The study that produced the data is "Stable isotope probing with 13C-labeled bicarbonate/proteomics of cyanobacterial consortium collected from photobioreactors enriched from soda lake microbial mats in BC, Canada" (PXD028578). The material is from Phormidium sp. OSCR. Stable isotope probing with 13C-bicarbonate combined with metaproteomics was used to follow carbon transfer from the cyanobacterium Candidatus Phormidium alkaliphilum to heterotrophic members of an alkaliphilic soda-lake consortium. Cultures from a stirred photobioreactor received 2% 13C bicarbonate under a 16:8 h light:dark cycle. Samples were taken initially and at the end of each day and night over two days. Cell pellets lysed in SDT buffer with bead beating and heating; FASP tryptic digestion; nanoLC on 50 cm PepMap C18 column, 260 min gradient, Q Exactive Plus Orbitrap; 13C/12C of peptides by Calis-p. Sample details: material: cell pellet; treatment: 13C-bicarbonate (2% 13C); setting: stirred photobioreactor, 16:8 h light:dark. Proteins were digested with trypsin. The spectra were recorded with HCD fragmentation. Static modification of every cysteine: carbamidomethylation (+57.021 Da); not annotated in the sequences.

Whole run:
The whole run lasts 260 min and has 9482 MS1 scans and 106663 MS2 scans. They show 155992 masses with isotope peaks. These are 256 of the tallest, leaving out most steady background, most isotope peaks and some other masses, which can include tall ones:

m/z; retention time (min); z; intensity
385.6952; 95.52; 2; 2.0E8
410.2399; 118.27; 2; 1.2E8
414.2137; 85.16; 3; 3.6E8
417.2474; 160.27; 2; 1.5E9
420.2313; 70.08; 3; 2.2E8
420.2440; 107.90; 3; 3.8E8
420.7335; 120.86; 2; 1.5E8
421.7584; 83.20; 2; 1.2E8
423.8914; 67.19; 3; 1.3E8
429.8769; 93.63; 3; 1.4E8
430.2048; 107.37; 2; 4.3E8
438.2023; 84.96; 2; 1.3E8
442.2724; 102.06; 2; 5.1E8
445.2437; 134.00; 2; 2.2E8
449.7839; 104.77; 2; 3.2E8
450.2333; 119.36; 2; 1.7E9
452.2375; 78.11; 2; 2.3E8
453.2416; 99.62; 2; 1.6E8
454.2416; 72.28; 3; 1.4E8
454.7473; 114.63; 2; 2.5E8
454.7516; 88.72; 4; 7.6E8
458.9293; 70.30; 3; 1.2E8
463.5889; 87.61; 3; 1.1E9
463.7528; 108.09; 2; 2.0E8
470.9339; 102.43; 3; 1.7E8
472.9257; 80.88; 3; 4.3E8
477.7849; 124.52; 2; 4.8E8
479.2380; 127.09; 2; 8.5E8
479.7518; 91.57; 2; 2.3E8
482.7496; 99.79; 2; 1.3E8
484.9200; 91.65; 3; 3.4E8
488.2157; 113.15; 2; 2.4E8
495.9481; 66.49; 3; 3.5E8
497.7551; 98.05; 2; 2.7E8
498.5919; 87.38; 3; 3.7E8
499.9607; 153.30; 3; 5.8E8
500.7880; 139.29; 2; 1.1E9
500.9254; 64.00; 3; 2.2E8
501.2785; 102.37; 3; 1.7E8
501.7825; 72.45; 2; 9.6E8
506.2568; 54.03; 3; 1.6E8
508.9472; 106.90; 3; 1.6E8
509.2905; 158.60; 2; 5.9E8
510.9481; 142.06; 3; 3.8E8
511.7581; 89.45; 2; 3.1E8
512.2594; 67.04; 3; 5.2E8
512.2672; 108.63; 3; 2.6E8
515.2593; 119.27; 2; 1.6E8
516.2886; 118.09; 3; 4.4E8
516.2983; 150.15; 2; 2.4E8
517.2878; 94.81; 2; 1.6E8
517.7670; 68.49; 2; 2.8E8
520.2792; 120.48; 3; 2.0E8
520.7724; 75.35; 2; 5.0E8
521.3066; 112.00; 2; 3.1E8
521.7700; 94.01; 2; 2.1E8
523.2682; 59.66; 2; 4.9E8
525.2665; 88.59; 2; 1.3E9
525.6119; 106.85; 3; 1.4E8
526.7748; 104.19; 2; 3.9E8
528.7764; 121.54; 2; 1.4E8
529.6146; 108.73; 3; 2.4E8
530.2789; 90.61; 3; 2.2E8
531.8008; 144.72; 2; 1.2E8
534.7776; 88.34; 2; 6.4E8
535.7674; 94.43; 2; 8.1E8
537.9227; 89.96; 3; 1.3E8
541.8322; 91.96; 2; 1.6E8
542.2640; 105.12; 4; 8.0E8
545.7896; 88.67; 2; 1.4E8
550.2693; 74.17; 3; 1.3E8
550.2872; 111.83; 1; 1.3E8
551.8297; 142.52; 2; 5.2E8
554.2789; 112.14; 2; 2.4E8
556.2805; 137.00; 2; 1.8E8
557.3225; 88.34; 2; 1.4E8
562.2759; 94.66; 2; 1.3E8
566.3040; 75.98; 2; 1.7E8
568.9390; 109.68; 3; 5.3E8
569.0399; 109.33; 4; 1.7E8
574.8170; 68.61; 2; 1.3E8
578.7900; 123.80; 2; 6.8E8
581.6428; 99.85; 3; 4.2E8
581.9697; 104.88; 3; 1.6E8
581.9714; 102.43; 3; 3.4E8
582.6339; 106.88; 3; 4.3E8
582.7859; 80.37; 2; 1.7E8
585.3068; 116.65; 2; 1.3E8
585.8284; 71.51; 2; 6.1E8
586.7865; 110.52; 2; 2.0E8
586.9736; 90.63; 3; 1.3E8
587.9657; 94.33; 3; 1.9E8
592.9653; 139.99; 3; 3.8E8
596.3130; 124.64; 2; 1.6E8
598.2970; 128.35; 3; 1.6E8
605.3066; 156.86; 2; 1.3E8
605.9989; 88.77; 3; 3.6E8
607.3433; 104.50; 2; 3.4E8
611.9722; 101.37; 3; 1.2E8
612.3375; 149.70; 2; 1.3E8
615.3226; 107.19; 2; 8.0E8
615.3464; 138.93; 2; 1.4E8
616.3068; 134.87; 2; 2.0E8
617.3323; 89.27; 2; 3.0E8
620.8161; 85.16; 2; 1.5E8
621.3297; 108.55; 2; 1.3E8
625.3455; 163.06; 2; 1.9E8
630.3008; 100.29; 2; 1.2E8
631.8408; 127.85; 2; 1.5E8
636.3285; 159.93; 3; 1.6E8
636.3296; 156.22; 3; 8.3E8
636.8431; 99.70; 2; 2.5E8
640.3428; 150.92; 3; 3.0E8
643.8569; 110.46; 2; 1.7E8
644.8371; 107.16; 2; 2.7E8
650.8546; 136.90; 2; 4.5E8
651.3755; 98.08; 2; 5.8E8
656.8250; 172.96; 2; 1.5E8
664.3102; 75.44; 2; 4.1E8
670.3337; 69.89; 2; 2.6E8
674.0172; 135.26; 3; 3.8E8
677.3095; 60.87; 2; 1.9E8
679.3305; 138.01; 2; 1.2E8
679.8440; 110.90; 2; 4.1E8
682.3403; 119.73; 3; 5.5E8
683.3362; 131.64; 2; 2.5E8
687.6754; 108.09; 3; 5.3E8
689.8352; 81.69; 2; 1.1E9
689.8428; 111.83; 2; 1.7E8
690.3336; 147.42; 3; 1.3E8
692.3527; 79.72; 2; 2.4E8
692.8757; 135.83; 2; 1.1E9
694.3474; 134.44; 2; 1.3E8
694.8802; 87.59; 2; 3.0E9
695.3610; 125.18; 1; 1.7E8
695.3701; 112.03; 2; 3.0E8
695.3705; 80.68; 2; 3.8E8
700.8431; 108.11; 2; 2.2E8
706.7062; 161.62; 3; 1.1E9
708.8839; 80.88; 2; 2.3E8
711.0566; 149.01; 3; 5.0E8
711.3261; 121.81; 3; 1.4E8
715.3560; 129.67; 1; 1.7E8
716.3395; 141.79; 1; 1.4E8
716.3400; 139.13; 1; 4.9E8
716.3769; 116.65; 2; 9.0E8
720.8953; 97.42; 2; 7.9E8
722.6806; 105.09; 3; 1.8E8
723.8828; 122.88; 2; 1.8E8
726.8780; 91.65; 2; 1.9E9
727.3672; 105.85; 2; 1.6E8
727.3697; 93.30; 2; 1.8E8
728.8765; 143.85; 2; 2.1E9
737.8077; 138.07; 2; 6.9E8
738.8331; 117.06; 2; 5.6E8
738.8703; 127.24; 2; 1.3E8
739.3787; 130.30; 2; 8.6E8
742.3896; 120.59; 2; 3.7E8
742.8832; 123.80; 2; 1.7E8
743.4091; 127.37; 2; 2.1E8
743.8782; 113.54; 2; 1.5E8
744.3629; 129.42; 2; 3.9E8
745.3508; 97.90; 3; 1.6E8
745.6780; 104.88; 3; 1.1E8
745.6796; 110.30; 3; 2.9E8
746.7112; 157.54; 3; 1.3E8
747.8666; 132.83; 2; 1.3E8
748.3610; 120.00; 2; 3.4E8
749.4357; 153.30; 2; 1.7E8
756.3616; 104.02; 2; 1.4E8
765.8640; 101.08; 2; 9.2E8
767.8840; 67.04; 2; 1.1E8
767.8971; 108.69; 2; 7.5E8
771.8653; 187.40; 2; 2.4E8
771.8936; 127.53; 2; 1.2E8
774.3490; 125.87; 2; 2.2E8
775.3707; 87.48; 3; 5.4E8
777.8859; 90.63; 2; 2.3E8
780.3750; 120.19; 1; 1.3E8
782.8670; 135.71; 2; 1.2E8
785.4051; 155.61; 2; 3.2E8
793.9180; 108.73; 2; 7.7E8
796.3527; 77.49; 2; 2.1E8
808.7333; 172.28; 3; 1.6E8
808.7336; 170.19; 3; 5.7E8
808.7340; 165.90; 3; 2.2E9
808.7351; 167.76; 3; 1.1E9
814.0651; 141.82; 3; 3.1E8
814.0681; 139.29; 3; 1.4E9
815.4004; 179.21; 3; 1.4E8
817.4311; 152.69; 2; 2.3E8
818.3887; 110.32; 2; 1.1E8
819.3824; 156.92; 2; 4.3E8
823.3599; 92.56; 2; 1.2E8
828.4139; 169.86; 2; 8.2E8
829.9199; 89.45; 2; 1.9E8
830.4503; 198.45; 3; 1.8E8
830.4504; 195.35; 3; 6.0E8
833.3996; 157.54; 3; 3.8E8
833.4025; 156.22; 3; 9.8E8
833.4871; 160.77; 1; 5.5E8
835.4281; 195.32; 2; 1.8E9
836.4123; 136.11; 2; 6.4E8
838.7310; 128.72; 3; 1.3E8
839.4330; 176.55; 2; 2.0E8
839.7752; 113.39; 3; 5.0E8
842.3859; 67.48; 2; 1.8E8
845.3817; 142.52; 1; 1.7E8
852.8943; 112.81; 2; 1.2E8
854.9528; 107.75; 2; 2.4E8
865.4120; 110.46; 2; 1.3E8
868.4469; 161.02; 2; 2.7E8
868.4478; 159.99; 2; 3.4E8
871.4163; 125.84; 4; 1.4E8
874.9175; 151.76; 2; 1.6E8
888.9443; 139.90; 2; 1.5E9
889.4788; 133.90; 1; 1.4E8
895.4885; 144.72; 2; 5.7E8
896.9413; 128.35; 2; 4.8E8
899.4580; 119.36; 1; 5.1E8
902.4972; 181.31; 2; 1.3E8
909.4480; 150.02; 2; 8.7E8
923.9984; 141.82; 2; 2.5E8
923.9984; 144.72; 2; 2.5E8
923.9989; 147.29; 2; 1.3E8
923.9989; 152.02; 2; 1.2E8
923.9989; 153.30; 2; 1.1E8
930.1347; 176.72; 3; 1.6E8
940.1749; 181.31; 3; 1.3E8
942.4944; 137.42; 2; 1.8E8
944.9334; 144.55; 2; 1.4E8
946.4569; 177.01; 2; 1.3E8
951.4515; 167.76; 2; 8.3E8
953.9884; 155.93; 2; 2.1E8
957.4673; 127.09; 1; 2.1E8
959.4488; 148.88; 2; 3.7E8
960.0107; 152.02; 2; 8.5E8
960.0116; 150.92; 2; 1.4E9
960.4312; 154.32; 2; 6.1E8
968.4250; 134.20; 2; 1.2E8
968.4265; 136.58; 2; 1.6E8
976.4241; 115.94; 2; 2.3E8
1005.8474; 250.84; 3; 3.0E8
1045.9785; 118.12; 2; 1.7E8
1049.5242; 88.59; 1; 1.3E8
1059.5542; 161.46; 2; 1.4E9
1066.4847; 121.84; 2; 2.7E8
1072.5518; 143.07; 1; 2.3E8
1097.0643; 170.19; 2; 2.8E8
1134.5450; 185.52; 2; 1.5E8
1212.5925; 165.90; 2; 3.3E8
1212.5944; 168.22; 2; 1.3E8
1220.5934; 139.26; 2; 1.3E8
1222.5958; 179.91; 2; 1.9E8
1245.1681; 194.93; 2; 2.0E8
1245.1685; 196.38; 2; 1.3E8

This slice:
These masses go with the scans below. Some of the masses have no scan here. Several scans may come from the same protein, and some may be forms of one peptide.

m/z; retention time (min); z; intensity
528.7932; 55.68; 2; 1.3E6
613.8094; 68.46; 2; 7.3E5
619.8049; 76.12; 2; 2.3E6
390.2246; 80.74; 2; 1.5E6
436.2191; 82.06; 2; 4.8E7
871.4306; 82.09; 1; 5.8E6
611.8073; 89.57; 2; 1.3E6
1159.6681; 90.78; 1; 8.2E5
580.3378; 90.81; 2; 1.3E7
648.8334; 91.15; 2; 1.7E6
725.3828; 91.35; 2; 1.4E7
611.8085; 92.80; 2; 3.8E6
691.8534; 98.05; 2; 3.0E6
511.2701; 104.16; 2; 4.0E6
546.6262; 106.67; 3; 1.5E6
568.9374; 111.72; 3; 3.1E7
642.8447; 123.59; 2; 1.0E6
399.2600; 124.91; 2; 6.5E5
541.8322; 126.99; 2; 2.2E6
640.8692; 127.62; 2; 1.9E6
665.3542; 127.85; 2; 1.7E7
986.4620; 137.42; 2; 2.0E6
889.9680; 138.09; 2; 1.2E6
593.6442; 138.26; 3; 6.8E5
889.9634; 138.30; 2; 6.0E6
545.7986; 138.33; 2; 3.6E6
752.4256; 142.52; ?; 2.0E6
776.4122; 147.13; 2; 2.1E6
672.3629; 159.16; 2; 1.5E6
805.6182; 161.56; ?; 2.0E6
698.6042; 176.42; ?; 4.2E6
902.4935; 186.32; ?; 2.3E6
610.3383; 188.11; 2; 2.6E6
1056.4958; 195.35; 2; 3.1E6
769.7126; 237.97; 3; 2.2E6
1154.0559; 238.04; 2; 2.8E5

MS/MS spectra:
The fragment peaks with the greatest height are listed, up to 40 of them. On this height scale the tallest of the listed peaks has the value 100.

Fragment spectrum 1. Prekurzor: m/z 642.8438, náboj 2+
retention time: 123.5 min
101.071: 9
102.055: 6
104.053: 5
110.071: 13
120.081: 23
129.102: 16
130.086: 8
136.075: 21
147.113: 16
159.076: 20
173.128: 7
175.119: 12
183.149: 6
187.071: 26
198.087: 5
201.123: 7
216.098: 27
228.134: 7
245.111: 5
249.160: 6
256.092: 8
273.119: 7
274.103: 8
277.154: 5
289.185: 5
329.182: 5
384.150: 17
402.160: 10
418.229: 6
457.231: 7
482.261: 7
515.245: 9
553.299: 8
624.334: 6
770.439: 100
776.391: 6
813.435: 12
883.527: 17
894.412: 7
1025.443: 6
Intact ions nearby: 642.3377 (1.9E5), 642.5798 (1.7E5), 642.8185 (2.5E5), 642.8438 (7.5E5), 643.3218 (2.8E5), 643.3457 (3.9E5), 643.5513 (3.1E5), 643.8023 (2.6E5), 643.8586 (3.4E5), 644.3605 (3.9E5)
Peak annotations: 147.113 is y1, 289.185 is y3, 418.229 is y4, 770.439 is y8, 883.527 is y9, 187.071 is b2, 274.103 is b3, 402.160 is b4, 515.245 is b5, 129.102 is y1-H2O, 130.086 is y1-NH3, 201.123 is y2-NH3, 256.092 is b3-H2O, 384.150 is b4-H2O, 159.076 is a2, 198.087 is int(SQ-H2O), 216.098 is int(SQ), 329.182 is int(SQL), 482.261 is int(PAALE), 553.299 is int(PAALEA), 101.071 is Q immonium, 102.055 is E immonium
Best match: DASQLPAALEAAK (almost certain, 99%)

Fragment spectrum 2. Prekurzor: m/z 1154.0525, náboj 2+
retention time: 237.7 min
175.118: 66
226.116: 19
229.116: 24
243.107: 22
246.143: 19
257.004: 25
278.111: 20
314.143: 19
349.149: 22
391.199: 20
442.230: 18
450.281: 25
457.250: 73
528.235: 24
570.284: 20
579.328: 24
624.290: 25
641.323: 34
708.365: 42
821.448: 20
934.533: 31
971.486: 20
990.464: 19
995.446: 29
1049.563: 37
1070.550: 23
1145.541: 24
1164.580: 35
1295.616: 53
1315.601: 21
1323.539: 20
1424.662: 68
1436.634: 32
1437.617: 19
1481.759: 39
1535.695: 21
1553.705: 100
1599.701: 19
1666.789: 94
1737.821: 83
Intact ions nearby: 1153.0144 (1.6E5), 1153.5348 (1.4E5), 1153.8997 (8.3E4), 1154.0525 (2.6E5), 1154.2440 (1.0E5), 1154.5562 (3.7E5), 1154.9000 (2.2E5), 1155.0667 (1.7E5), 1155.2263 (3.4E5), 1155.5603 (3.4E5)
Peak annotations: 175.118 is y1, 450.281 is y3, 579.328 is y4, 708.365 is y5, 821.448 is y6, 934.533 is y7, 1049.563 is y8, 1164.580 is y9, 1295.616 is y10, 1424.662 is y11, 1553.705 is y12, 1666.789 is y13, 1737.821 is y14, 990.464 is y16++, 229.116 is b2, 442.230 is b4, 570.284 is b5, 641.323 is b6, 1535.695 is y12-H2O, 624.290 is b6-NH3, 1145.541 is precursor-NH3++, 243.107 is int(NQ), 314.143 is int(NQA)
Best match: IDVNQALEEMDDLIEEFKR (highly likely, 90%)

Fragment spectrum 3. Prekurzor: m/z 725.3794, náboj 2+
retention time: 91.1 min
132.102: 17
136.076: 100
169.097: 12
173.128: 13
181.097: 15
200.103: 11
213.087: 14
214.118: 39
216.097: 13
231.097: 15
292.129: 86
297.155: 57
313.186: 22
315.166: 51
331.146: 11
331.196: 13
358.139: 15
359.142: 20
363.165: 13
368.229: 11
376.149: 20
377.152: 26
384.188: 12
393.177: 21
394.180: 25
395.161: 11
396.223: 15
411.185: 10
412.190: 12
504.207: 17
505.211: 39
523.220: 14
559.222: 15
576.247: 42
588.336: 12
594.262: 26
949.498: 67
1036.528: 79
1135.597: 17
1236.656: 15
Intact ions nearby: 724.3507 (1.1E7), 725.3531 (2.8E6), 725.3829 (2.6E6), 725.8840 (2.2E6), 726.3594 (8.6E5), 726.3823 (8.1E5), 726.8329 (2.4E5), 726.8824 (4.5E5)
Peak annotations: 588.336 is y5, 949.498 is y8, 1036.528 is y9, 1135.597 is y10, 1236.656 is y11, 214.118 is b2, 315.166 is b3, 297.155 is b3-H2O, 396.223 is b4-H2O, 216.097 is int(NT), 136.076 is Y immonium
Best match: VNTVSPTYAEQIK (highly likely, 90%)

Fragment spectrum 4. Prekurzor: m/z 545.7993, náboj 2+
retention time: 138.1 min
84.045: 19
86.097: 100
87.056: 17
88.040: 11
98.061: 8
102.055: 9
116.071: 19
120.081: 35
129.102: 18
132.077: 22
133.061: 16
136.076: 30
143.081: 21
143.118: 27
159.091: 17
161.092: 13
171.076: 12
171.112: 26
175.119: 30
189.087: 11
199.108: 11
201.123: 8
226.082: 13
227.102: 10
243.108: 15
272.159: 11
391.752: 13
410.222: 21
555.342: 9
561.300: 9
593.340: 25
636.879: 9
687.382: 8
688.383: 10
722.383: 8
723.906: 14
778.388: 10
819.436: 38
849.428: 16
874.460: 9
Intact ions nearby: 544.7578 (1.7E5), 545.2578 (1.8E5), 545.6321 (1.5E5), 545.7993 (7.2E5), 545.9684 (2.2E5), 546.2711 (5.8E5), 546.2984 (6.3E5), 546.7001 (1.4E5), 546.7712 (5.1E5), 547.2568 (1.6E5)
Peak annotations: 175.119 is y1, 593.340 is y5, 722.383 is y6, 819.436 is y7, 410.222 is y7++, 171.112 is b2, 272.159 is b3, 143.118 is a2, 199.108 is int(TP), 227.102 is int(PE), 84.045 is E-H2O immonium, 86.097 is L/I immonium, 102.055 is E immonium, 120.081 is F immonium
Best match: GLTPETIFGR (almost certain, 99%)

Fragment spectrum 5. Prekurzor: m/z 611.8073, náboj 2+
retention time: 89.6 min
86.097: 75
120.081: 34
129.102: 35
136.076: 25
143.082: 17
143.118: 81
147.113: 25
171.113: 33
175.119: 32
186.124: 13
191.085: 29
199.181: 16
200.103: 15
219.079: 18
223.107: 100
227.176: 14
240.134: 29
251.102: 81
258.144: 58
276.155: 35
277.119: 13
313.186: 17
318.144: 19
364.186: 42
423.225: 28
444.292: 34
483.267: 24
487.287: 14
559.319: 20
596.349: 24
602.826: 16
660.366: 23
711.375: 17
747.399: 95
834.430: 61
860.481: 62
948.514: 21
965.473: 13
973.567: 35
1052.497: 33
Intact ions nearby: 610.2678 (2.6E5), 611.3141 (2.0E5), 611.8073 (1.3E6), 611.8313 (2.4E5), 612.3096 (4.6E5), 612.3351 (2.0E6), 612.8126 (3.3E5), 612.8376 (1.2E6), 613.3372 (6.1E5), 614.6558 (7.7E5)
Peak annotations: 175.119 is y1, 444.292 is y4, 559.319 is y5, 660.366 is y6, 747.399 is y7, 834.430 is y8, 965.473 is y9, 1052.497 is y10, 171.113 is b2, 258.144 is b3, 240.134 is b3-H2O, 143.118 is a2, 191.085 is int(SM-CO), 219.079 is int(SM), 86.097 is L/I immonium
Best match: AVSMSSTDGLVR (almost certain, 99%)

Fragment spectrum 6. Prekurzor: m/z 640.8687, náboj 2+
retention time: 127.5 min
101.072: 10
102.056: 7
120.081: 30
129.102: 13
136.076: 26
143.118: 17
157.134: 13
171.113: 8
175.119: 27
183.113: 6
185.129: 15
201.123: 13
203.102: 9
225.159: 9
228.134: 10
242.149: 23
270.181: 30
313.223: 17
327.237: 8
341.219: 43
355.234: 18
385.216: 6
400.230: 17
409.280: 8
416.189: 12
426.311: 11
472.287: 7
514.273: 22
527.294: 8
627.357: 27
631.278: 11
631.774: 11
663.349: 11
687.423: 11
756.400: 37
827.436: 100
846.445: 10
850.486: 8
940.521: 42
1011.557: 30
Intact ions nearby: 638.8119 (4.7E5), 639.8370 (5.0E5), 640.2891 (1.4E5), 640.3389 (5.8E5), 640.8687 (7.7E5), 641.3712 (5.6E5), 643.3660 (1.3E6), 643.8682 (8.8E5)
Peak annotations: 175.119 is y1, 400.230 is y3, 514.273 is y4, 627.357 is y5, 756.400 is y6, 827.436 is y7, 940.521 is y8, 1011.557 is y9, 270.181 is b3, 341.219 is b4, 129.102 is a2, 313.223 is a4, 143.118 is int(GI-CO), 157.134 is int(IA-CO), 171.113 is int(GI), 185.129 is int(IA), 228.134 is int(IN), 242.149 is int(GIA), 355.234 is int(GIAI), 101.072 is Q immonium, 102.056 is E immonium
Best match: VGIAIAEINPQR (almost certain, 99%)

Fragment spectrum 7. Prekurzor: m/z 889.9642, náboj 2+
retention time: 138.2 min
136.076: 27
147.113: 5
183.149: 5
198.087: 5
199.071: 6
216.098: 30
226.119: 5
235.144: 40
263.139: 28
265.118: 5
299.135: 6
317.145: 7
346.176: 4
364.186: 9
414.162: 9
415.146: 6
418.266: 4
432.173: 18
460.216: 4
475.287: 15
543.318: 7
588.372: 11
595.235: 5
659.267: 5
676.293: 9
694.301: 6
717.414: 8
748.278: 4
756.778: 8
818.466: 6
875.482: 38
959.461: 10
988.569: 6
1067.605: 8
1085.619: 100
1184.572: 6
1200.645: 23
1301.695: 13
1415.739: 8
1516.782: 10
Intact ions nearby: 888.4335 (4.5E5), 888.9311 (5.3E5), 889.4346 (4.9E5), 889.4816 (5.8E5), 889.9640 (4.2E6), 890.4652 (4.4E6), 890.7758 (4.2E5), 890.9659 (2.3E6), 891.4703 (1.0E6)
Peak annotations: 147.113 is y1, 418.266 is y4, 475.287 is y5, 588.372 is y6, 717.414 is y7, 818.466 is y8, 875.482 is y9, 988.569 is y10, 1085.619 is y11, 543.318 is y11++, 1200.645 is y12, 1301.695 is y13, 1415.739 is y14, 1516.782 is y15, 263.139 is b2, 364.186 is b3, 694.301 is b6, 1067.605 is y11-H2O, 346.176 is b3-H2O, 460.216 is b4-H2O, 676.293 is b6-H2O, 235.144 is a2, 198.087 is int(TN-H2O), 216.098 is int(TN), 265.118 is int(YT), 299.135 is int(TNT-H2O), 317.145 is int(TNT), 432.173 is int(TNTD), 136.076 is Y immonium
Best match: VYTNTDPIGTELGGTLK (almost certain, 99%)

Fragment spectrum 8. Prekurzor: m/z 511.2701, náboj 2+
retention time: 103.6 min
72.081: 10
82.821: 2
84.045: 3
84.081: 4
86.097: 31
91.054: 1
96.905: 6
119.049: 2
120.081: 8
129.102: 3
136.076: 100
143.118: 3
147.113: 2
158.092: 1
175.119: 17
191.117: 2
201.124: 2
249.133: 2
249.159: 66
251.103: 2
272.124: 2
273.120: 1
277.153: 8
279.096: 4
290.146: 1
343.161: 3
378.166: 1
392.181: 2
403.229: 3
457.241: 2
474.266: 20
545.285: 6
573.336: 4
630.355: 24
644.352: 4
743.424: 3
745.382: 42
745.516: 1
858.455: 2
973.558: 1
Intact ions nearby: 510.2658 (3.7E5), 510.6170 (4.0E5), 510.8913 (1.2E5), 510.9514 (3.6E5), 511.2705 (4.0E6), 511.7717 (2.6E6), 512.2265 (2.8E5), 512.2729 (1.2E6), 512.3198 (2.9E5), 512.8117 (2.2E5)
Peak annotations: 175.119 is y1, 290.146 is y2, 403.229 is y3, 474.266 is y4, 573.336 is y5, 630.355 is y6, 745.382 is y7, 277.153 is b2, 392.181 is b3, 158.092 is y1-NH3, 273.120 is y2-NH3, 457.241 is y4-NH3, 249.159 is a2, 272.124 is int(DGV), 343.161 is int(DGVA), 72.081 is V immonium, 86.097 is L/I immonium, 136.076 is Y immonium
Best match: YLDGVAIDR (almost certain, 99%)

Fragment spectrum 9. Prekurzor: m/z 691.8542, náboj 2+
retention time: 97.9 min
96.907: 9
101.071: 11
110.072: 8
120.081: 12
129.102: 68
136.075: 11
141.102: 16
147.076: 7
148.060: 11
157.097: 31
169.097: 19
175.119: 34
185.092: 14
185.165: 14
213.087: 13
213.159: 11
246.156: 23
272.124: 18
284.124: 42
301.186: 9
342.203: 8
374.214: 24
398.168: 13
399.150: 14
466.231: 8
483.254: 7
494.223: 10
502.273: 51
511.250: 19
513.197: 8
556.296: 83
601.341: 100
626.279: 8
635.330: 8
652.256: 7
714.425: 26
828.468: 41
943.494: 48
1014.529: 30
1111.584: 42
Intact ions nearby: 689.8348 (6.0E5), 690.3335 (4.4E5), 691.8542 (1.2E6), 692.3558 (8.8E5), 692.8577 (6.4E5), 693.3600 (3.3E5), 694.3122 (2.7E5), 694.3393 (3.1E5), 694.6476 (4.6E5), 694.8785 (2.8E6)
Peak annotations: 175.119 is y1, 246.156 is y2, 374.214 is y3, 502.273 is y4, 601.341 is y5, 714.425 is y6, 828.468 is y7, 943.494 is y8, 1014.529 is y9, 1111.584 is y10, 556.296 is y10++, 157.097 is b2, 272.124 is b3, 652.256 is b7-NH3, 129.102 is a2, 141.102 is int(PA-CO), 169.097 is int(PA), 185.092 is int(DP-CO), 185.165 is int(IV-CO), 213.087 is int(DP), 213.159 is int(IV), 284.124 is int(DPA), 398.168 is int(PADN), 399.150 is int(DPAD), 511.250 is int(PADNI), 101.071 is Q immonium
Best match: GVDPADNIVQQAR (almost certain, 99%)

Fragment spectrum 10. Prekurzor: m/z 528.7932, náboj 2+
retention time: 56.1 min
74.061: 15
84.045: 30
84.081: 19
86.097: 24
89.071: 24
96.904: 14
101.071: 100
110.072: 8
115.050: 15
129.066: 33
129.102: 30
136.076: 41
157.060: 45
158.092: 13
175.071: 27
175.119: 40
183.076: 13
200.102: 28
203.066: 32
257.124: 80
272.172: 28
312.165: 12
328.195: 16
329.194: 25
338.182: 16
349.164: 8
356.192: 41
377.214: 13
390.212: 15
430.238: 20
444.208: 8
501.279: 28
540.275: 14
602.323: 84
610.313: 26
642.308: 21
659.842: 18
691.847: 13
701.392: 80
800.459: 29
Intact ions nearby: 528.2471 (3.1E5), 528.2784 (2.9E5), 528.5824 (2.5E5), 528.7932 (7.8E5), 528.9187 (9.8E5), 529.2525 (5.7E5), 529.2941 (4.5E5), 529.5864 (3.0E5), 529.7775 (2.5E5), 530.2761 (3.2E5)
Peak annotations: 175.119 is y1, 329.194 is y3, 430.238 is y4, 501.279 is y5, 602.323 is y6, 701.392 is y7, 800.459 is y8, 129.066 is b2, 257.124 is b3, 356.192 is b4, 158.092 is y1-NH3, 312.165 is y3-NH3, 338.182 is b4-H2O, 610.313 is b7-NH3, 101.071 is a2, 328.195 is a4, 200.102 is int(AQ), 74.061 is T immonium, 84.045 is Q-NH3 immonium
Best match: GAQVVTATPGR (almost certain, 99%)

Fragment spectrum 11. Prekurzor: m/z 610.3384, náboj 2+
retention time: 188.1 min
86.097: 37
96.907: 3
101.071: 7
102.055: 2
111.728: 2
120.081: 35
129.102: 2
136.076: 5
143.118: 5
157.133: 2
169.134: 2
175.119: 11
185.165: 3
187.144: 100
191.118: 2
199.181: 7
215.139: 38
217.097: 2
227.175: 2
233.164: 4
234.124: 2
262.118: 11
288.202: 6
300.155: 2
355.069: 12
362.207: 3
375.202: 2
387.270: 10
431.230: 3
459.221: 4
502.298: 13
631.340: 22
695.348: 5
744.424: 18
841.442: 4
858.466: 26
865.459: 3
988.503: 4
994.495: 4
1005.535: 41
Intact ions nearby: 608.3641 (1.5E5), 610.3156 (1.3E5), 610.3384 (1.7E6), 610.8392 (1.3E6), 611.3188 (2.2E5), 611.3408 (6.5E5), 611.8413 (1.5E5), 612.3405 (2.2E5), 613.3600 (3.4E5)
Peak annotations: 175.119 is y1, 288.202 is y2, 387.270 is y3, 502.298 is y4, 631.340 is y5, 744.424 is y6, 858.466 is y7, 1005.535 is y8, 215.139 is b2, 362.207 is b3, 841.442 is y7-NH3, 988.503 is y8-NH3, 459.221 is b4-NH3, 187.144 is a2, 234.124 is int(FN-CO), 262.118 is int(FN), 375.202 is int(LFN), 86.097 is L/I immonium, 102.055 is E immonium, 120.081 is F immonium
Best match: TLFNLEDVLR (almost certain, 99%)

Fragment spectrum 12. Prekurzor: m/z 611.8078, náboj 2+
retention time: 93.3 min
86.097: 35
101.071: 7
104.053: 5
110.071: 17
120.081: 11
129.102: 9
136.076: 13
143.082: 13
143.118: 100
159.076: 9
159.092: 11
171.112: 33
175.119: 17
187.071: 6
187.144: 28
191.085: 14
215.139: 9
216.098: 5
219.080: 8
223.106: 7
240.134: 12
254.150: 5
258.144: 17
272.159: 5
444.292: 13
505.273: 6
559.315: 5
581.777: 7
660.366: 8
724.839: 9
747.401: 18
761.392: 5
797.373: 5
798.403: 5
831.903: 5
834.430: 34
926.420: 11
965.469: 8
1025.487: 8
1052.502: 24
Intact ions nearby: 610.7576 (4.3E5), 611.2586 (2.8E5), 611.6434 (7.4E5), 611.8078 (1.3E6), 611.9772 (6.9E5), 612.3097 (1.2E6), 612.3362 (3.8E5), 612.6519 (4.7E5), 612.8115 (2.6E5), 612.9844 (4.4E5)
Same precursor as scan 5, but 4 min later. Shared peaks include that scan's y1, y4, y5, y6, y7, y8, y9 and y10.
Peak annotations: 175.119 is y1, 444.292 is y4, 559.315 is y5, 660.366 is y6, 747.401 is y7, 834.430 is y8, 965.469 is y9, 1052.502 is y10, 171.112 is b2, 258.144 is b3, 240.134 is b3-H2O, 143.118 is a2, 191.085 is int(SM-CO), 219.080 is int(SM), 86.097 is L/I immonium, 104.053 is M immonium
Best match: AVSMSSTDGLVR (almost certain, 99%)

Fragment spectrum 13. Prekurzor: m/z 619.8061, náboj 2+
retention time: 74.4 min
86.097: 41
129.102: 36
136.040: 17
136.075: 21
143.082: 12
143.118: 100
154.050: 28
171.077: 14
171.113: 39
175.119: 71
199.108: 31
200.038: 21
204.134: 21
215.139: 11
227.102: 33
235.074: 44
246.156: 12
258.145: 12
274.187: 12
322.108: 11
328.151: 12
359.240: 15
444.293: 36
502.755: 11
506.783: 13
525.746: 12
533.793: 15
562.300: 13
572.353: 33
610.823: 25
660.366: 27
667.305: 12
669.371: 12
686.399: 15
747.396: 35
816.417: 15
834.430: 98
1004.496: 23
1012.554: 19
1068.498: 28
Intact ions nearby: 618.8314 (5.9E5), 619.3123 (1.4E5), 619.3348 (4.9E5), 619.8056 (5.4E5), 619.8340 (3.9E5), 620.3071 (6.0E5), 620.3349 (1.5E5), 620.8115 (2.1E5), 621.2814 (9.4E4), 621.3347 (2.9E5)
Against scan 12, the neutral mass is about 16.00 Da heavier. Recurring here: that scan's b2, b3, y1, y4, y6, y7 and y8. Moved by the same mass: that scan's y10 to 1068.498.
Peak annotations: 175.119 is y1, 274.187 is y2, 444.293 is y4, 660.366 is y6, 747.396 is y7, 834.430 is y8, 1068.498 is y10, 171.113 is b2, 258.145 is b3, 816.417 is y8-H2O, 1004.496 is y10-CH4SO, 525.746 is y10-H2O++, 143.118 is a2, 235.074 is int(SM(ox)), 322.108 is int(SM(ox)S), 86.097 is L/I immonium
Best match: AVSM(ox)SSTDGLVR (almost certain, 99%)

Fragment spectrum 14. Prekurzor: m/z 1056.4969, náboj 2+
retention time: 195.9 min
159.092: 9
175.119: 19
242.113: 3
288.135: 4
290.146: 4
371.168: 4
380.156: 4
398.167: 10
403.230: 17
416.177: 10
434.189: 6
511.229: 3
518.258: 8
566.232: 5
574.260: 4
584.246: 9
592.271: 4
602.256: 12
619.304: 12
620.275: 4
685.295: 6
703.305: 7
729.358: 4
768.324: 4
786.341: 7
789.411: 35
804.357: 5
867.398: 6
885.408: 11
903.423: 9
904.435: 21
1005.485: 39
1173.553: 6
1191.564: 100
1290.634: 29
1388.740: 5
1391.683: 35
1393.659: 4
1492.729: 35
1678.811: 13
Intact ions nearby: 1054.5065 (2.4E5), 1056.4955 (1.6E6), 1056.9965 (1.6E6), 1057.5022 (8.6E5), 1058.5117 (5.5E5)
Peak annotations: nothing assigned
Best match: no reliable match

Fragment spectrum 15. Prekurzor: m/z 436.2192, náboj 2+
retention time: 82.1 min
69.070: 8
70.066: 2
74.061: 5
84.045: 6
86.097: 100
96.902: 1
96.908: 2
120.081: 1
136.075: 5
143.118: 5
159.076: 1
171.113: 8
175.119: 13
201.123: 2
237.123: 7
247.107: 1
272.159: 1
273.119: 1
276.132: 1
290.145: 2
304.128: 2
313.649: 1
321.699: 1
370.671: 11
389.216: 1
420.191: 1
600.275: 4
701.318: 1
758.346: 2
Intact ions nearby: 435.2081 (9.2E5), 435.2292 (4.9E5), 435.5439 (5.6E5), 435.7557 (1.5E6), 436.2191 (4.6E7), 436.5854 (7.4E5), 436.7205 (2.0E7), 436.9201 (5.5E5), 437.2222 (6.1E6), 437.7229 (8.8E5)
Peak annotations: 175.119 is y1, 290.145 is y2, 600.275 is y4, 701.318 is y5, 758.346 is y6, 171.113 is b2, 272.159 is b3, 273.119 is y2-NH3, 420.191 is y3-NH3, 370.671 is y6-H2O++, 143.118 is a2, 159.076 is int(GT), 74.061 is T immonium, 86.097 is L/I immonium, 120.081 is F immonium, 136.075 is Y immonium
Best match: IGTYFDR (almost certain, 98%)

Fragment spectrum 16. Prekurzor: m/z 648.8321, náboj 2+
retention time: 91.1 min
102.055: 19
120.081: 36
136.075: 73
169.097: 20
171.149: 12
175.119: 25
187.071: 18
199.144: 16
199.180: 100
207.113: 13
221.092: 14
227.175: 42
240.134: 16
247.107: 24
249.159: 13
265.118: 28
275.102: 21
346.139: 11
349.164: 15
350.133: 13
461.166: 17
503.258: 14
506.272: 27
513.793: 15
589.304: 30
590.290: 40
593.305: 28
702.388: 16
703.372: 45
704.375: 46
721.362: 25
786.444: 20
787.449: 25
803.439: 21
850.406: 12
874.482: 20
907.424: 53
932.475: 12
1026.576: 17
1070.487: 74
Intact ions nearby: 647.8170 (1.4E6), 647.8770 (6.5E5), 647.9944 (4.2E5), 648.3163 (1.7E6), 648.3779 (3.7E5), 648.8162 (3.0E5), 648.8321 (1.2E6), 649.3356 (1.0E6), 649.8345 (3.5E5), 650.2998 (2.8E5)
Peak annotations: 175.119 is y1, 506.272 is y4, 593.305 is y5, 721.362 is y6, 850.406 is y7, 907.424 is y8, 1070.487 is y9, 227.175 is b2, 199.180 is a2, 187.071 is int(GE), 221.092 is int(YG), 350.133 is int(YGE), 102.055 is E immonium, 136.075 is Y immonium
Best match: LIYGEQSPYAR (almost certain, 99%)
Further peaks fit a co-eluting peptide: FSEETLSNVGGR/2 at m/z 648.32, with 589.304 is y6, 702.388 is y7, 803.439 is y8, 932.475 is y9

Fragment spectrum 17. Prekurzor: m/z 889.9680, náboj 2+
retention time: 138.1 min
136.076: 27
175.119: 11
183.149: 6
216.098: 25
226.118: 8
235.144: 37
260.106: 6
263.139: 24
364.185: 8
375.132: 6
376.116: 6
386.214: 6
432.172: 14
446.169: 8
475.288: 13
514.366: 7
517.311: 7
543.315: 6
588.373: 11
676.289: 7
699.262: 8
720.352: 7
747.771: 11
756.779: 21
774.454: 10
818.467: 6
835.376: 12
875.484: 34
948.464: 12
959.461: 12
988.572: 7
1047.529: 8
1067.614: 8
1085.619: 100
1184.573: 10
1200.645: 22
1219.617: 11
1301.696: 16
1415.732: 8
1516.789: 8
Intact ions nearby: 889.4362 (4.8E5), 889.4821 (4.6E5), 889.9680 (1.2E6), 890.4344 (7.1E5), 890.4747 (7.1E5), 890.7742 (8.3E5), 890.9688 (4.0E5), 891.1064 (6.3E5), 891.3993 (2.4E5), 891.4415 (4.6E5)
The same precursor as scan 7 and at about the same time. Shared peaks include scan 7's y9, y10, y11, y11++, y12, y13, y14 and y15.
Peak annotations: 475.288 is y5, 588.373 is y6, 818.467 is y8, 875.484 is y9, 988.572 is y10, 1085.619 is y11, 543.315 is y11++, 1200.645 is y12, 1301.696 is y13, 1415.732 is y14, 1516.789 is y15, 263.139 is b2, 364.185 is b3, 1067.614 is y11-H2O, 676.289 is b6-H2O, 235.144 is a2, 216.098 is int(TN), 432.172 is int(TNTD), 136.076 is Y immonium
Best match: VYTNTDPIGTELGGTLK (highly likely, 90%)

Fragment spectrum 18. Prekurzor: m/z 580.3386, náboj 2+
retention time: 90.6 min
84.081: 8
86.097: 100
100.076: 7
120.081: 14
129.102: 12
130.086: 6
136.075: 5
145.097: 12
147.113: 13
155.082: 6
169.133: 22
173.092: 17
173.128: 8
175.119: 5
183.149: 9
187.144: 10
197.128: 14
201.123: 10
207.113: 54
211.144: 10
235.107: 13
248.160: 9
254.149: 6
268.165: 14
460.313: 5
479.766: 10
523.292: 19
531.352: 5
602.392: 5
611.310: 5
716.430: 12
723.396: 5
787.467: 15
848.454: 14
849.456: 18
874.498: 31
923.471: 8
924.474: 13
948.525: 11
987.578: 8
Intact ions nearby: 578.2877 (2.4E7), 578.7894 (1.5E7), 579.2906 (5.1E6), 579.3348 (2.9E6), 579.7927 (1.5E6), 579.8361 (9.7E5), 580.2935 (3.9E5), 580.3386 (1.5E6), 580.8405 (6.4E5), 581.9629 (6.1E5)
Peak annotations: 147.113 is y1, 460.313 is y4, 531.352 is y5, 602.392 is y6, 716.430 is y7, 787.467 is y8, 874.498 is y9, 987.578 is y10, 173.092 is b2, 129.102 is y1-H2O, 130.086 is y1-NH3, 155.082 is b2-H2O, 268.165 is b3-H2O, 611.310 is b7-H2O, 145.097 is a2, 173.128 is int(IS-CO), 201.123 is int(IS), 84.081 is K-NH3 immonium, 86.097 is L/I immonium
Best match: ATISANAATIVK (almost certain, 99%)

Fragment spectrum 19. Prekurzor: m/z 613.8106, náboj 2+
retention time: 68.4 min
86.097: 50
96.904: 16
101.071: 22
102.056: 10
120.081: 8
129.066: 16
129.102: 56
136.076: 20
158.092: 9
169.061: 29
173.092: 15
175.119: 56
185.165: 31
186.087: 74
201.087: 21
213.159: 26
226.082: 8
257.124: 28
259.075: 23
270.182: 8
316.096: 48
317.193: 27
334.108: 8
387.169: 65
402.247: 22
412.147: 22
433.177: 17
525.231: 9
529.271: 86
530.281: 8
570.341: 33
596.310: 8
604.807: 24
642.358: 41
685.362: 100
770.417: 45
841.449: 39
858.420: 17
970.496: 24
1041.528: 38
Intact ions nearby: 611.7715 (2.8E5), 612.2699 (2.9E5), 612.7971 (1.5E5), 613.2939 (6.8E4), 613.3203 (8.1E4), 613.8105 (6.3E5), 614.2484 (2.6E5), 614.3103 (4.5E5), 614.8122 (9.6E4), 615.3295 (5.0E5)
Peak annotations: 175.119 is y1, 317.193 is y3, 529.271 is y5, 642.358 is y6, 770.417 is y7, 841.449 is y8, 970.496 is y9, 1041.528 is y10, 186.087 is b2, 257.124 is b3, 169.061 is b2-NH3, 158.092 is a2, 604.807 is precursor-H2O++, 173.092 is int(AE-CO), 201.087 is int(AE), 86.097 is L/I immonium, 101.071 is Q immonium, 102.056 is E immonium
Best match: GQAEAQLPDAAR (almost certain, 99%)

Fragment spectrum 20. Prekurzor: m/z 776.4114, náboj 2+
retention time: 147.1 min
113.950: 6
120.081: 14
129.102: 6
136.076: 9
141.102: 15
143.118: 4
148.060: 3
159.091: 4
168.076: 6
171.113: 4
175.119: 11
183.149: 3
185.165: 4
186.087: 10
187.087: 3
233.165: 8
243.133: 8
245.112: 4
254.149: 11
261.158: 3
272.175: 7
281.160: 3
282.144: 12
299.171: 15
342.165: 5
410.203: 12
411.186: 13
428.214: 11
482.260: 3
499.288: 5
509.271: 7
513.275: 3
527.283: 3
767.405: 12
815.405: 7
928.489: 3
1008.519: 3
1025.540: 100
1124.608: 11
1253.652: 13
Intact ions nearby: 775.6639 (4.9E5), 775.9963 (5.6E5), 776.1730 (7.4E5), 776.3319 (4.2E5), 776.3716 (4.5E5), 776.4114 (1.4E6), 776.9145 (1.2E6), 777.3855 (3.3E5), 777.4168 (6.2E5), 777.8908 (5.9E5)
Peak annotations: 175.119 is y1, 815.405 is y6, 928.489 is y7, 1025.540 is y8, 513.275 is y8++, 1124.608 is y9, 1253.652 is y10, 186.087 is b2, 299.171 is b3, 428.214 is b4, 527.283 is b5, 1008.519 is y8-NH3, 168.076 is b2-H2O, 281.160 is b3-H2O, 282.144 is b3-NH3, 410.203 is b4-H2O, 411.186 is b4-NH3, 509.271 is b5-H2O, 499.288 is a5, 767.405 is precursor-H2O++, 143.118 is int(GI-CO), 171.113 is int(GI), 243.133 is int(IE), 136.076 is Y immonium
Best match: QGIEVPISYQVYR (almost certain, 99%)

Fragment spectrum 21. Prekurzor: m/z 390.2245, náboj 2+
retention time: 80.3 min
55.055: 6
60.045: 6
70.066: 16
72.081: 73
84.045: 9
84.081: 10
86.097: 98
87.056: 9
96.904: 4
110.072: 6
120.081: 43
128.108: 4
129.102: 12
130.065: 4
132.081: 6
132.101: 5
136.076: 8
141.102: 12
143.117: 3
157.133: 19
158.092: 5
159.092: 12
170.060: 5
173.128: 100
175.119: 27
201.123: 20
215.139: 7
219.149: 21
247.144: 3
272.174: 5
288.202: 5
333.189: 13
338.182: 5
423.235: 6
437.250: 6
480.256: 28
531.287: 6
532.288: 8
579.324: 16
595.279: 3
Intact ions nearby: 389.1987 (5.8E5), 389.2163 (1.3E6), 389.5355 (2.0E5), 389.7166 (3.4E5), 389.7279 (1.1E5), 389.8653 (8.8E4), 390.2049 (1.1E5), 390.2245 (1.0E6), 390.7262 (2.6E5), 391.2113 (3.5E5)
Peak annotations: 175.119 is y1, 333.189 is y3, 480.256 is y4, 579.324 is y5, 201.123 is b2, 158.092 is y1-NH3, 60.045 is a1, 173.128 is a2, 219.149 is int(VF-CO), 247.144 is int(VF), 72.081 is V immonium, 86.097 is L/I immonium, 120.081 is F immonium
Best match: SIVFTGR (highly likely, 90%)

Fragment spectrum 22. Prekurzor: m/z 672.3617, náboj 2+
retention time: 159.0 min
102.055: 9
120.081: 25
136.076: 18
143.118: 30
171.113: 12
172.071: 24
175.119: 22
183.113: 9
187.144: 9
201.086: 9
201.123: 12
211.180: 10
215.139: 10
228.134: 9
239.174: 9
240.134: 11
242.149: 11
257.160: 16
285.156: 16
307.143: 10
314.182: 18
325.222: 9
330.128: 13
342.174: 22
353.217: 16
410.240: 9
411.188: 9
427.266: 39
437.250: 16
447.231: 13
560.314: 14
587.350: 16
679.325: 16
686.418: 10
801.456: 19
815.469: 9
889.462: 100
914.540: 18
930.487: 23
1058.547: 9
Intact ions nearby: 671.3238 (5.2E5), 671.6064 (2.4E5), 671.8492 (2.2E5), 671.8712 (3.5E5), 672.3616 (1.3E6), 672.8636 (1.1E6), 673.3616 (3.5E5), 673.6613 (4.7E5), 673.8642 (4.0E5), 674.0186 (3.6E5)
Peak annotations: 307.143 is y2, 679.325 is y6, 889.462 is y8, 171.113 is b2, 228.134 is b3, 285.156 is b4, 342.174 is b5, 437.250 is b6-H2O, 143.118 is a2, 257.160 is a4, 314.182 is a5, 172.071 is int(GGG), 242.149 is int(IGA)
Best match: GLGGGIPIGAMLCK (almost certain, 99%)
Further peaks fit a co-eluting peptide: EAEVLQLLSQGR/2 at m/z 671.87, with 175.119 is y1, 201.086 is b2, 330.128 is b3, 447.231 is y4, 560.314 is y5, 801.456 is y7, 914.540 is y8

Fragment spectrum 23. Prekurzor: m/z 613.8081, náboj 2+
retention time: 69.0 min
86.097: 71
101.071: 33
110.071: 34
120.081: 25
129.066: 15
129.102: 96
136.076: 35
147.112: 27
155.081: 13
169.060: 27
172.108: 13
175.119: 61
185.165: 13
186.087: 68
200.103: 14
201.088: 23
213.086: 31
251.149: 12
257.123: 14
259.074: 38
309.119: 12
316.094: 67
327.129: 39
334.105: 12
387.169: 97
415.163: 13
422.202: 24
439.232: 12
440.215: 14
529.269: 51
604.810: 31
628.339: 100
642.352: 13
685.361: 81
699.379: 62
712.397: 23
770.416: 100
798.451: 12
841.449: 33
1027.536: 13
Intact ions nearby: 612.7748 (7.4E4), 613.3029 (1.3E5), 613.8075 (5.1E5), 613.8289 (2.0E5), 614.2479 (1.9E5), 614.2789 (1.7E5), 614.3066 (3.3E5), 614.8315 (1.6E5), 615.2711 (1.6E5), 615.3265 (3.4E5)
The same precursor as scan 19. The peaks in common include that scan's b2, b3, y1, y5, y6, y7 and y8.
Peak annotations: 175.119 is y1, 529.269 is y5, 642.352 is y6, 770.416 is y7, 841.449 is y8, 186.087 is b2, 257.123 is b3, 169.060 is b2-NH3, 604.810 is precursor-H2O++, 86.097 is L/I immonium, 101.071 is Q immonium
Best match: GQAEAQLPDAAR (almost certain, 99%)

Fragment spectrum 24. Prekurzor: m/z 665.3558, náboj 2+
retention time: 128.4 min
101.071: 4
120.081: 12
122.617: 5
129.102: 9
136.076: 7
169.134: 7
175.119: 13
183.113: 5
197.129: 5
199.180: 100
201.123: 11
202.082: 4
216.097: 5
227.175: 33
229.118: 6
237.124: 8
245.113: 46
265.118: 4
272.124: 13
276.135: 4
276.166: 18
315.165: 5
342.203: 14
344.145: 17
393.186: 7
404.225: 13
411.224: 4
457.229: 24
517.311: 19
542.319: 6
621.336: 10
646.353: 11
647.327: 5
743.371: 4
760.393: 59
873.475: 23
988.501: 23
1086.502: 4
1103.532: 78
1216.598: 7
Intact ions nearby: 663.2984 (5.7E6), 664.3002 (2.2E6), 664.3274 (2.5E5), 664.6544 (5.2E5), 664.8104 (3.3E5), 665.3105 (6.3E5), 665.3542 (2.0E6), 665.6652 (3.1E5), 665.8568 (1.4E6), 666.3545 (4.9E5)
Peak annotations: 175.119 is y1, 276.166 is y2, 404.225 is y3, 517.311 is y4, 646.353 is y5, 760.393 is y6, 873.475 is y7, 988.501 is y8, 1103.532 is y9, 227.175 is b2, 342.203 is b3, 457.229 is b4, 315.165 is y5-NH3++, 743.371 is y6-NH3, 1086.502 is y9-NH3, 199.180 is a2, 201.123 is int(LD-CO), 229.118 is int(LD), 344.145 is int(LDD), 101.071 is Q immonium
Best match: LLDDINQ(deam)LQTR (highly likely, 95%)

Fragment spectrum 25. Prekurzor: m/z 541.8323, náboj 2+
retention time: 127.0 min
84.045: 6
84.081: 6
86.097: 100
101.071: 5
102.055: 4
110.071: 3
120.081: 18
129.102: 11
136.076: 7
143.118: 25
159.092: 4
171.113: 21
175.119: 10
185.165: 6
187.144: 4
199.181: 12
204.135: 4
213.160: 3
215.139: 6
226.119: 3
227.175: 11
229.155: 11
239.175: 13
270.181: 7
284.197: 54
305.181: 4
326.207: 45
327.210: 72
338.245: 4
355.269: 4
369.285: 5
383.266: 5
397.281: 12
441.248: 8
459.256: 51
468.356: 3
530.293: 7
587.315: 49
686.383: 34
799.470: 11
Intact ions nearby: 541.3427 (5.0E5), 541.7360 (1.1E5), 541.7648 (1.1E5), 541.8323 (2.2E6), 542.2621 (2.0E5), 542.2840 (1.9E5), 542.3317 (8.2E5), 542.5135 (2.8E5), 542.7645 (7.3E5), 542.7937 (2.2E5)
Peak annotations: 204.135 is y2, 305.181 is y3, 459.256 is y5, 530.293 is y6, 587.315 is y7, 686.383 is y8, 799.470 is y9, 171.113 is b2, 284.197 is b3, 397.281 is b4, 129.102 is y1-H2O, 441.248 is y5-H2O, 143.118 is a2, 369.285 is a4, 185.165 is int(LV-CO), 199.181 is int(LL-CO), 213.160 is int(LV), 226.119 is int(GAP), 227.175 is int(LL), 270.181 is int(LVG), 383.266 is int(LLVG), 84.081 is K-NH3 immonium, 86.097 is L/I immonium
Best match: GLLLVGAPGTGK (almost certain, 99%)

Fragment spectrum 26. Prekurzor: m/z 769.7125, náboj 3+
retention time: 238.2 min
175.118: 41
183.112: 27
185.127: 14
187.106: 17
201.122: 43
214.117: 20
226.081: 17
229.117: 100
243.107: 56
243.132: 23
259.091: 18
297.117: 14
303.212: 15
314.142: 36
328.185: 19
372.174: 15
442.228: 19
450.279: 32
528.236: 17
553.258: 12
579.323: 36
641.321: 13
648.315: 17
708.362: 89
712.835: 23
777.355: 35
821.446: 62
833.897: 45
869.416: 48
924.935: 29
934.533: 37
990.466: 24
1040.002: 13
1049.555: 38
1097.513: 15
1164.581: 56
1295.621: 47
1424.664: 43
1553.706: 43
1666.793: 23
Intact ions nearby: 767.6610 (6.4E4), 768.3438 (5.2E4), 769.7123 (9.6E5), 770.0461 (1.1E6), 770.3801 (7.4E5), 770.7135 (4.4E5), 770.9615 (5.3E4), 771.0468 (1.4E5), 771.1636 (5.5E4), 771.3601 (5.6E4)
Same neutral mass as scan 2, at another charge. The peaks in common include that scan's y7, y8, y9, y10, y11, y12, y13 and y16++.
Peak annotations: 175.118 is y1, 303.212 is y2, 450.279 is y3, 579.323 is y4, 708.362 is y5, 821.446 is y6, 934.533 is y7, 1049.555 is y8, 1164.581 is y9, 1295.621 is y10, 648.315 is y10++, 1424.664 is y11, 712.835 is y11++, 1553.706 is y12, 777.355 is y12++, 1666.793 is y13, 833.897 is y13++, 869.416 is y14++, 990.466 is y16++, 1040.002 is y17++, 1097.513 is y18++, 229.117 is b2, 328.185 is b3, 442.228 is b4, 641.321 is b6, 924.935 is y15-NH3++, 553.258 is b5-NH3, 201.122 is a2, 185.127 is int(AL), 214.117 is int(VN), 243.107 is int(NQ), 243.132 is int(LE), 259.091 is int(EE), 314.142 is int(NQA), 372.174 is int(LEE)
Best match: IDVNQALEEMDDLIEEFKR (almost certain, 99%)

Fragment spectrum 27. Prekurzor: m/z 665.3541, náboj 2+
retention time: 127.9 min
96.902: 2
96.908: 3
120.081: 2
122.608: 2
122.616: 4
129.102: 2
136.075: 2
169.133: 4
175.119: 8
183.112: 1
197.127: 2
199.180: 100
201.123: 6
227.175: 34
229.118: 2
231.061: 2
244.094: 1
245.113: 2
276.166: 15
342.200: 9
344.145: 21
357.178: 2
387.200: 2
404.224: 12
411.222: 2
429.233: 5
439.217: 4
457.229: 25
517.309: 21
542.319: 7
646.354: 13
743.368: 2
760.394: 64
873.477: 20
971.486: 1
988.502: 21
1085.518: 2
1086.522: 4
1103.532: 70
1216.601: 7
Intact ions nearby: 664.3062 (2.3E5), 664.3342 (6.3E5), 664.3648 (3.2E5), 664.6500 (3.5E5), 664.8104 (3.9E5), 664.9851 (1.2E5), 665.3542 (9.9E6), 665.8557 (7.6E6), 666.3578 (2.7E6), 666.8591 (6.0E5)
The same precursor as scan 24. Recurring here: that scan's y2, y3, y4, y5, y6, y7, y8 and y9.
Peak annotations: 175.119 is y1, 276.166 is y2, 404.224 is y3, 517.309 is y4, 646.354 is y5, 760.394 is y6, 873.477 is y7, 988.502 is y8, 1103.532 is y9, 227.175 is b2, 342.200 is b3, 457.229 is b4, 387.200 is y3-NH3, 743.368 is y6-NH3, 971.486 is y8-NH3, 1085.518 is y9-H2O, 439.217 is b4-H2O, 199.180 is a2, 429.233 is a4, 201.123 is int(LD-CO), 229.118 is int(LD), 231.061 is int(DD), 244.094 is int(NQ(deam)), 344.145 is int(LDD), 357.178 is int(INQ(deam))
Best match: LLDDINQ(deam)LQTR (highly likely, 95%)

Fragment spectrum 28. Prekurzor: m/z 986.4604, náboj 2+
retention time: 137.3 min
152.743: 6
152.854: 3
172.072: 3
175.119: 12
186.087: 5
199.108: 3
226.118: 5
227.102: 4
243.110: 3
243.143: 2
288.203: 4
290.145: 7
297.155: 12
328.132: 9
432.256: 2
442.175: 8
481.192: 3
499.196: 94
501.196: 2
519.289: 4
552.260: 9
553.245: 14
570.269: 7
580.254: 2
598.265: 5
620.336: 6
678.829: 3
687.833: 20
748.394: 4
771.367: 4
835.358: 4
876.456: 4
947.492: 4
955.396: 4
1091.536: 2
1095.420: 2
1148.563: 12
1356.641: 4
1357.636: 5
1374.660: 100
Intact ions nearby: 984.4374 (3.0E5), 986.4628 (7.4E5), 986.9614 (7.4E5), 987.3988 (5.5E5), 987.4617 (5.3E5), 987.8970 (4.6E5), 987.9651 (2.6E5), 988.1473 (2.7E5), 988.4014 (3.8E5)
Peak annotations: nothing assigned
Best match: no peptide assigned

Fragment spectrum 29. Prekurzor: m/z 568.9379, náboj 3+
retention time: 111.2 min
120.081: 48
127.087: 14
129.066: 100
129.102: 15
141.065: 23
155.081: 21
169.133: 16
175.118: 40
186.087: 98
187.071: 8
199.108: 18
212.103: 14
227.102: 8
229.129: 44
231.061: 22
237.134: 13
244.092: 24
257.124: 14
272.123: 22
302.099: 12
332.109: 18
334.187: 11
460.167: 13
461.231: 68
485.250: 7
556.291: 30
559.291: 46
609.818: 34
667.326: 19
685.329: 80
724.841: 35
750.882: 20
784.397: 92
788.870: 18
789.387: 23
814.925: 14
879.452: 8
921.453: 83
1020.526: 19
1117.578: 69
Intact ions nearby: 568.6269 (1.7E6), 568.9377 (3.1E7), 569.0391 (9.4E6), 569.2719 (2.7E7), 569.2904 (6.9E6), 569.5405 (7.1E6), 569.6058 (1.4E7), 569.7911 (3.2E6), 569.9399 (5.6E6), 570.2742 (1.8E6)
Peak annotations: nothing assigned
Best match: unknown

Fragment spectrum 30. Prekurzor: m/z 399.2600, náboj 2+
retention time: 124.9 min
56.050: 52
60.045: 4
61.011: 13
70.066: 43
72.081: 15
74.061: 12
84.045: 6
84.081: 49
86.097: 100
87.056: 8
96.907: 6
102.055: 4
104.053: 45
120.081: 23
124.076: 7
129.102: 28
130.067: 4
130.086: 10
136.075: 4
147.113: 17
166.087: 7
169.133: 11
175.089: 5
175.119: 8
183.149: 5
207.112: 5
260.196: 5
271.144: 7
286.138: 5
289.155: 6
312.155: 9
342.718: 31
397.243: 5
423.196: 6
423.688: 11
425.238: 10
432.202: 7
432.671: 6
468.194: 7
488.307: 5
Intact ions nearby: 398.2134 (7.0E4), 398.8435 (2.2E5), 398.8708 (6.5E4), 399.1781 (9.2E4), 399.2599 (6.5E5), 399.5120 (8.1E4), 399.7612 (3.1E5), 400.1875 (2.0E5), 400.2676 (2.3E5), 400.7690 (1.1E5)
Peak annotations: 147.113 is y1, 260.196 is y2, 488.307 is y4, 342.718 is y6++, 425.238 is b4, 129.102 is y1-H2O, 130.086 is y1-NH3, 183.149 is a2, 397.243 is a4, 312.155 is int(PVD), 70.066 is P immonium, 72.081 is V immonium, 84.081 is K-NH3 immonium, 86.097 is L/I immonium
Best match: LPVDILK (highly likely, 95%)

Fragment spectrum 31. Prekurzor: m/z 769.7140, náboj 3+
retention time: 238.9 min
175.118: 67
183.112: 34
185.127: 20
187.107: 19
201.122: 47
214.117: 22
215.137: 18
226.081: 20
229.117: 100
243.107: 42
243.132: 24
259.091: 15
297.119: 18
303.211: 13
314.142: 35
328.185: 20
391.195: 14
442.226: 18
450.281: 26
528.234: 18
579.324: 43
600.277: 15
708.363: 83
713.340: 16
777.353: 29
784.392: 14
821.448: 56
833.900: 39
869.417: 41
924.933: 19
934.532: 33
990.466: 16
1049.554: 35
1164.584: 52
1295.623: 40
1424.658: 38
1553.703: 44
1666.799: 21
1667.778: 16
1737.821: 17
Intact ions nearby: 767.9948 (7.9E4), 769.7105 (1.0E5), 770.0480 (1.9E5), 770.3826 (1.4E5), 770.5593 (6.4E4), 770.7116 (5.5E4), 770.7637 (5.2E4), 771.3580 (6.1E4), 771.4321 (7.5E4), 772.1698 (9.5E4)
The same precursor as scan 26. The peaks in common include scan 26's y10, y11, y12, y12++, y13, y13++, y14++ and y16++.
Peak annotations: 175.118 is y1, 303.211 is y2, 450.281 is y3, 579.324 is y4, 708.363 is y5, 821.448 is y6, 934.532 is y7, 1049.554 is y8, 1164.584 is y9, 1295.623 is y10, 1424.658 is y11, 1553.703 is y12, 777.353 is y12++, 1666.799 is y13, 833.900 is y13++, 1737.821 is y14, 869.417 is y14++, 990.466 is y16++, 229.117 is b2, 328.185 is b3, 442.226 is b4, 924.933 is y15-NH3++, 201.122 is a2, 185.127 is int(AL), 214.117 is int(VN), 215.137 is int(LE-CO), 243.107 is int(NQ), 243.132 is int(LE), 259.091 is int(EE), 314.142 is int(NQA)
Best match: IDVNQALEEMDDLIEEFKR (almost certain, 99%)

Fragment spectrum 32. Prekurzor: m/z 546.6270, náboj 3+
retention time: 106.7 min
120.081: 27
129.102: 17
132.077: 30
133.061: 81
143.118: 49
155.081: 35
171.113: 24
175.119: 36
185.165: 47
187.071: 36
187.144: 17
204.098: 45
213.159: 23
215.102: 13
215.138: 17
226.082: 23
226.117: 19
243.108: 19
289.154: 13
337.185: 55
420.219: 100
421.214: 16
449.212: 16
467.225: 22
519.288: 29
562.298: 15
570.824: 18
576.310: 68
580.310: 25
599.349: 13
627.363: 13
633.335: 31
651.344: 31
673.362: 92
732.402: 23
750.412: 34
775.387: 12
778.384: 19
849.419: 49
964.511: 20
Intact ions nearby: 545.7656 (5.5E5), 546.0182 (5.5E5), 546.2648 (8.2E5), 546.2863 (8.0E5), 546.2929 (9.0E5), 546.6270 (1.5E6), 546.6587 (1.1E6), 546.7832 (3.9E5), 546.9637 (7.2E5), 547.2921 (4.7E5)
Peak annotations: 175.119 is y1, 420.219 is y4, 519.288 is y5, 576.310 is y6, 673.362 is y7, 337.185 is y7++, 467.225 is b4, 580.310 is b5, 651.344 is b6, 750.412 is b7, 964.511 is b9, 449.212 is b4-H2O, 562.298 is b5-H2O, 633.335 is b6-H2O, 732.402 is b7-H2O, 143.118 is int(AV-CO), 155.081 is int(PG), 171.113 is int(AV), 215.102 is int(VD)
Best match: ETVHIAVVDPGVGTSR as its M+1 isotope (almost certain, 99%)

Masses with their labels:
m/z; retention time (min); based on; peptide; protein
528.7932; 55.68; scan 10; GAQVVTATPGR; -
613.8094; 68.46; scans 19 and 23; GQAEAQLPDAAR; -
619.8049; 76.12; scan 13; AVSM(ox)SSTDGLVR; -
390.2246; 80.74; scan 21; SIVFTGR; -
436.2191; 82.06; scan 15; IGTYFDR; -
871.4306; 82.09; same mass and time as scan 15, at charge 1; IGTYFDR; -
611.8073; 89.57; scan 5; AVSMSSTDGLVR; -
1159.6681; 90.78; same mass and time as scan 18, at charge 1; ATISANAATIVK; -
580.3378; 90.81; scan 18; ATISANAATIVK; -
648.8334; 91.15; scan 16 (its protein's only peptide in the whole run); LIYGEQSPYAR; Peptidase M16 domain protein (K9VJI3) (rests on one peptide)
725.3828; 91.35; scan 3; VNTVSPTYAEQIK; -
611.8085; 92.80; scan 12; AVSMSSTDGLVR; -
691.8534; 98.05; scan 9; GVDPADNIVQQAR; -
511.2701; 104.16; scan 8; YLDGVAIDR; -
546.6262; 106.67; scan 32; ETVHIAVVDPGVGTSR as its M+1 isotope; -
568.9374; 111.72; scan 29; unlabelled; -
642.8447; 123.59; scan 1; DASQLPAALEAAK; -
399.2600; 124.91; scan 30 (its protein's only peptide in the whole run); LPVDILK; Diguanylate cyclase (A0A1U7J0N2) (rests on one peptide)
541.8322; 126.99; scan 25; GLLLVGAPGTGK; -
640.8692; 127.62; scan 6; VGIAIAEINPQR; -
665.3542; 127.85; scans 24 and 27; LLDDINQ(deam)LQTR; -
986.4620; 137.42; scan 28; unlabelled; -
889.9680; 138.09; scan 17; VYTNTDPIGTELGGTLK; -
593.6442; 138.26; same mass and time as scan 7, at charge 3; VYTNTDPIGTELGGTLK; -
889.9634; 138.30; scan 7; VYTNTDPIGTELGGTLK; -
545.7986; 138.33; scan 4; GLTPETIFGR; -
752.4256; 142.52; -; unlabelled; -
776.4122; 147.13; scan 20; QGIEVPISYQVYR; -
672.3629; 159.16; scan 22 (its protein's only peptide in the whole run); GLGGGIPIGAMLCK; argD (rests on one peptide)
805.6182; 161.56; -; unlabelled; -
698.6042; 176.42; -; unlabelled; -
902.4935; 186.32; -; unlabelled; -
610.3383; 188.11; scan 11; TLFNLEDVLR; -
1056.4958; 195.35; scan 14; unlabelled; -
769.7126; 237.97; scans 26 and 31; IDVNQALEEMDDLIEEFKR; -
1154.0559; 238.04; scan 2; IDVNQALEEMDDLIEEFKR; -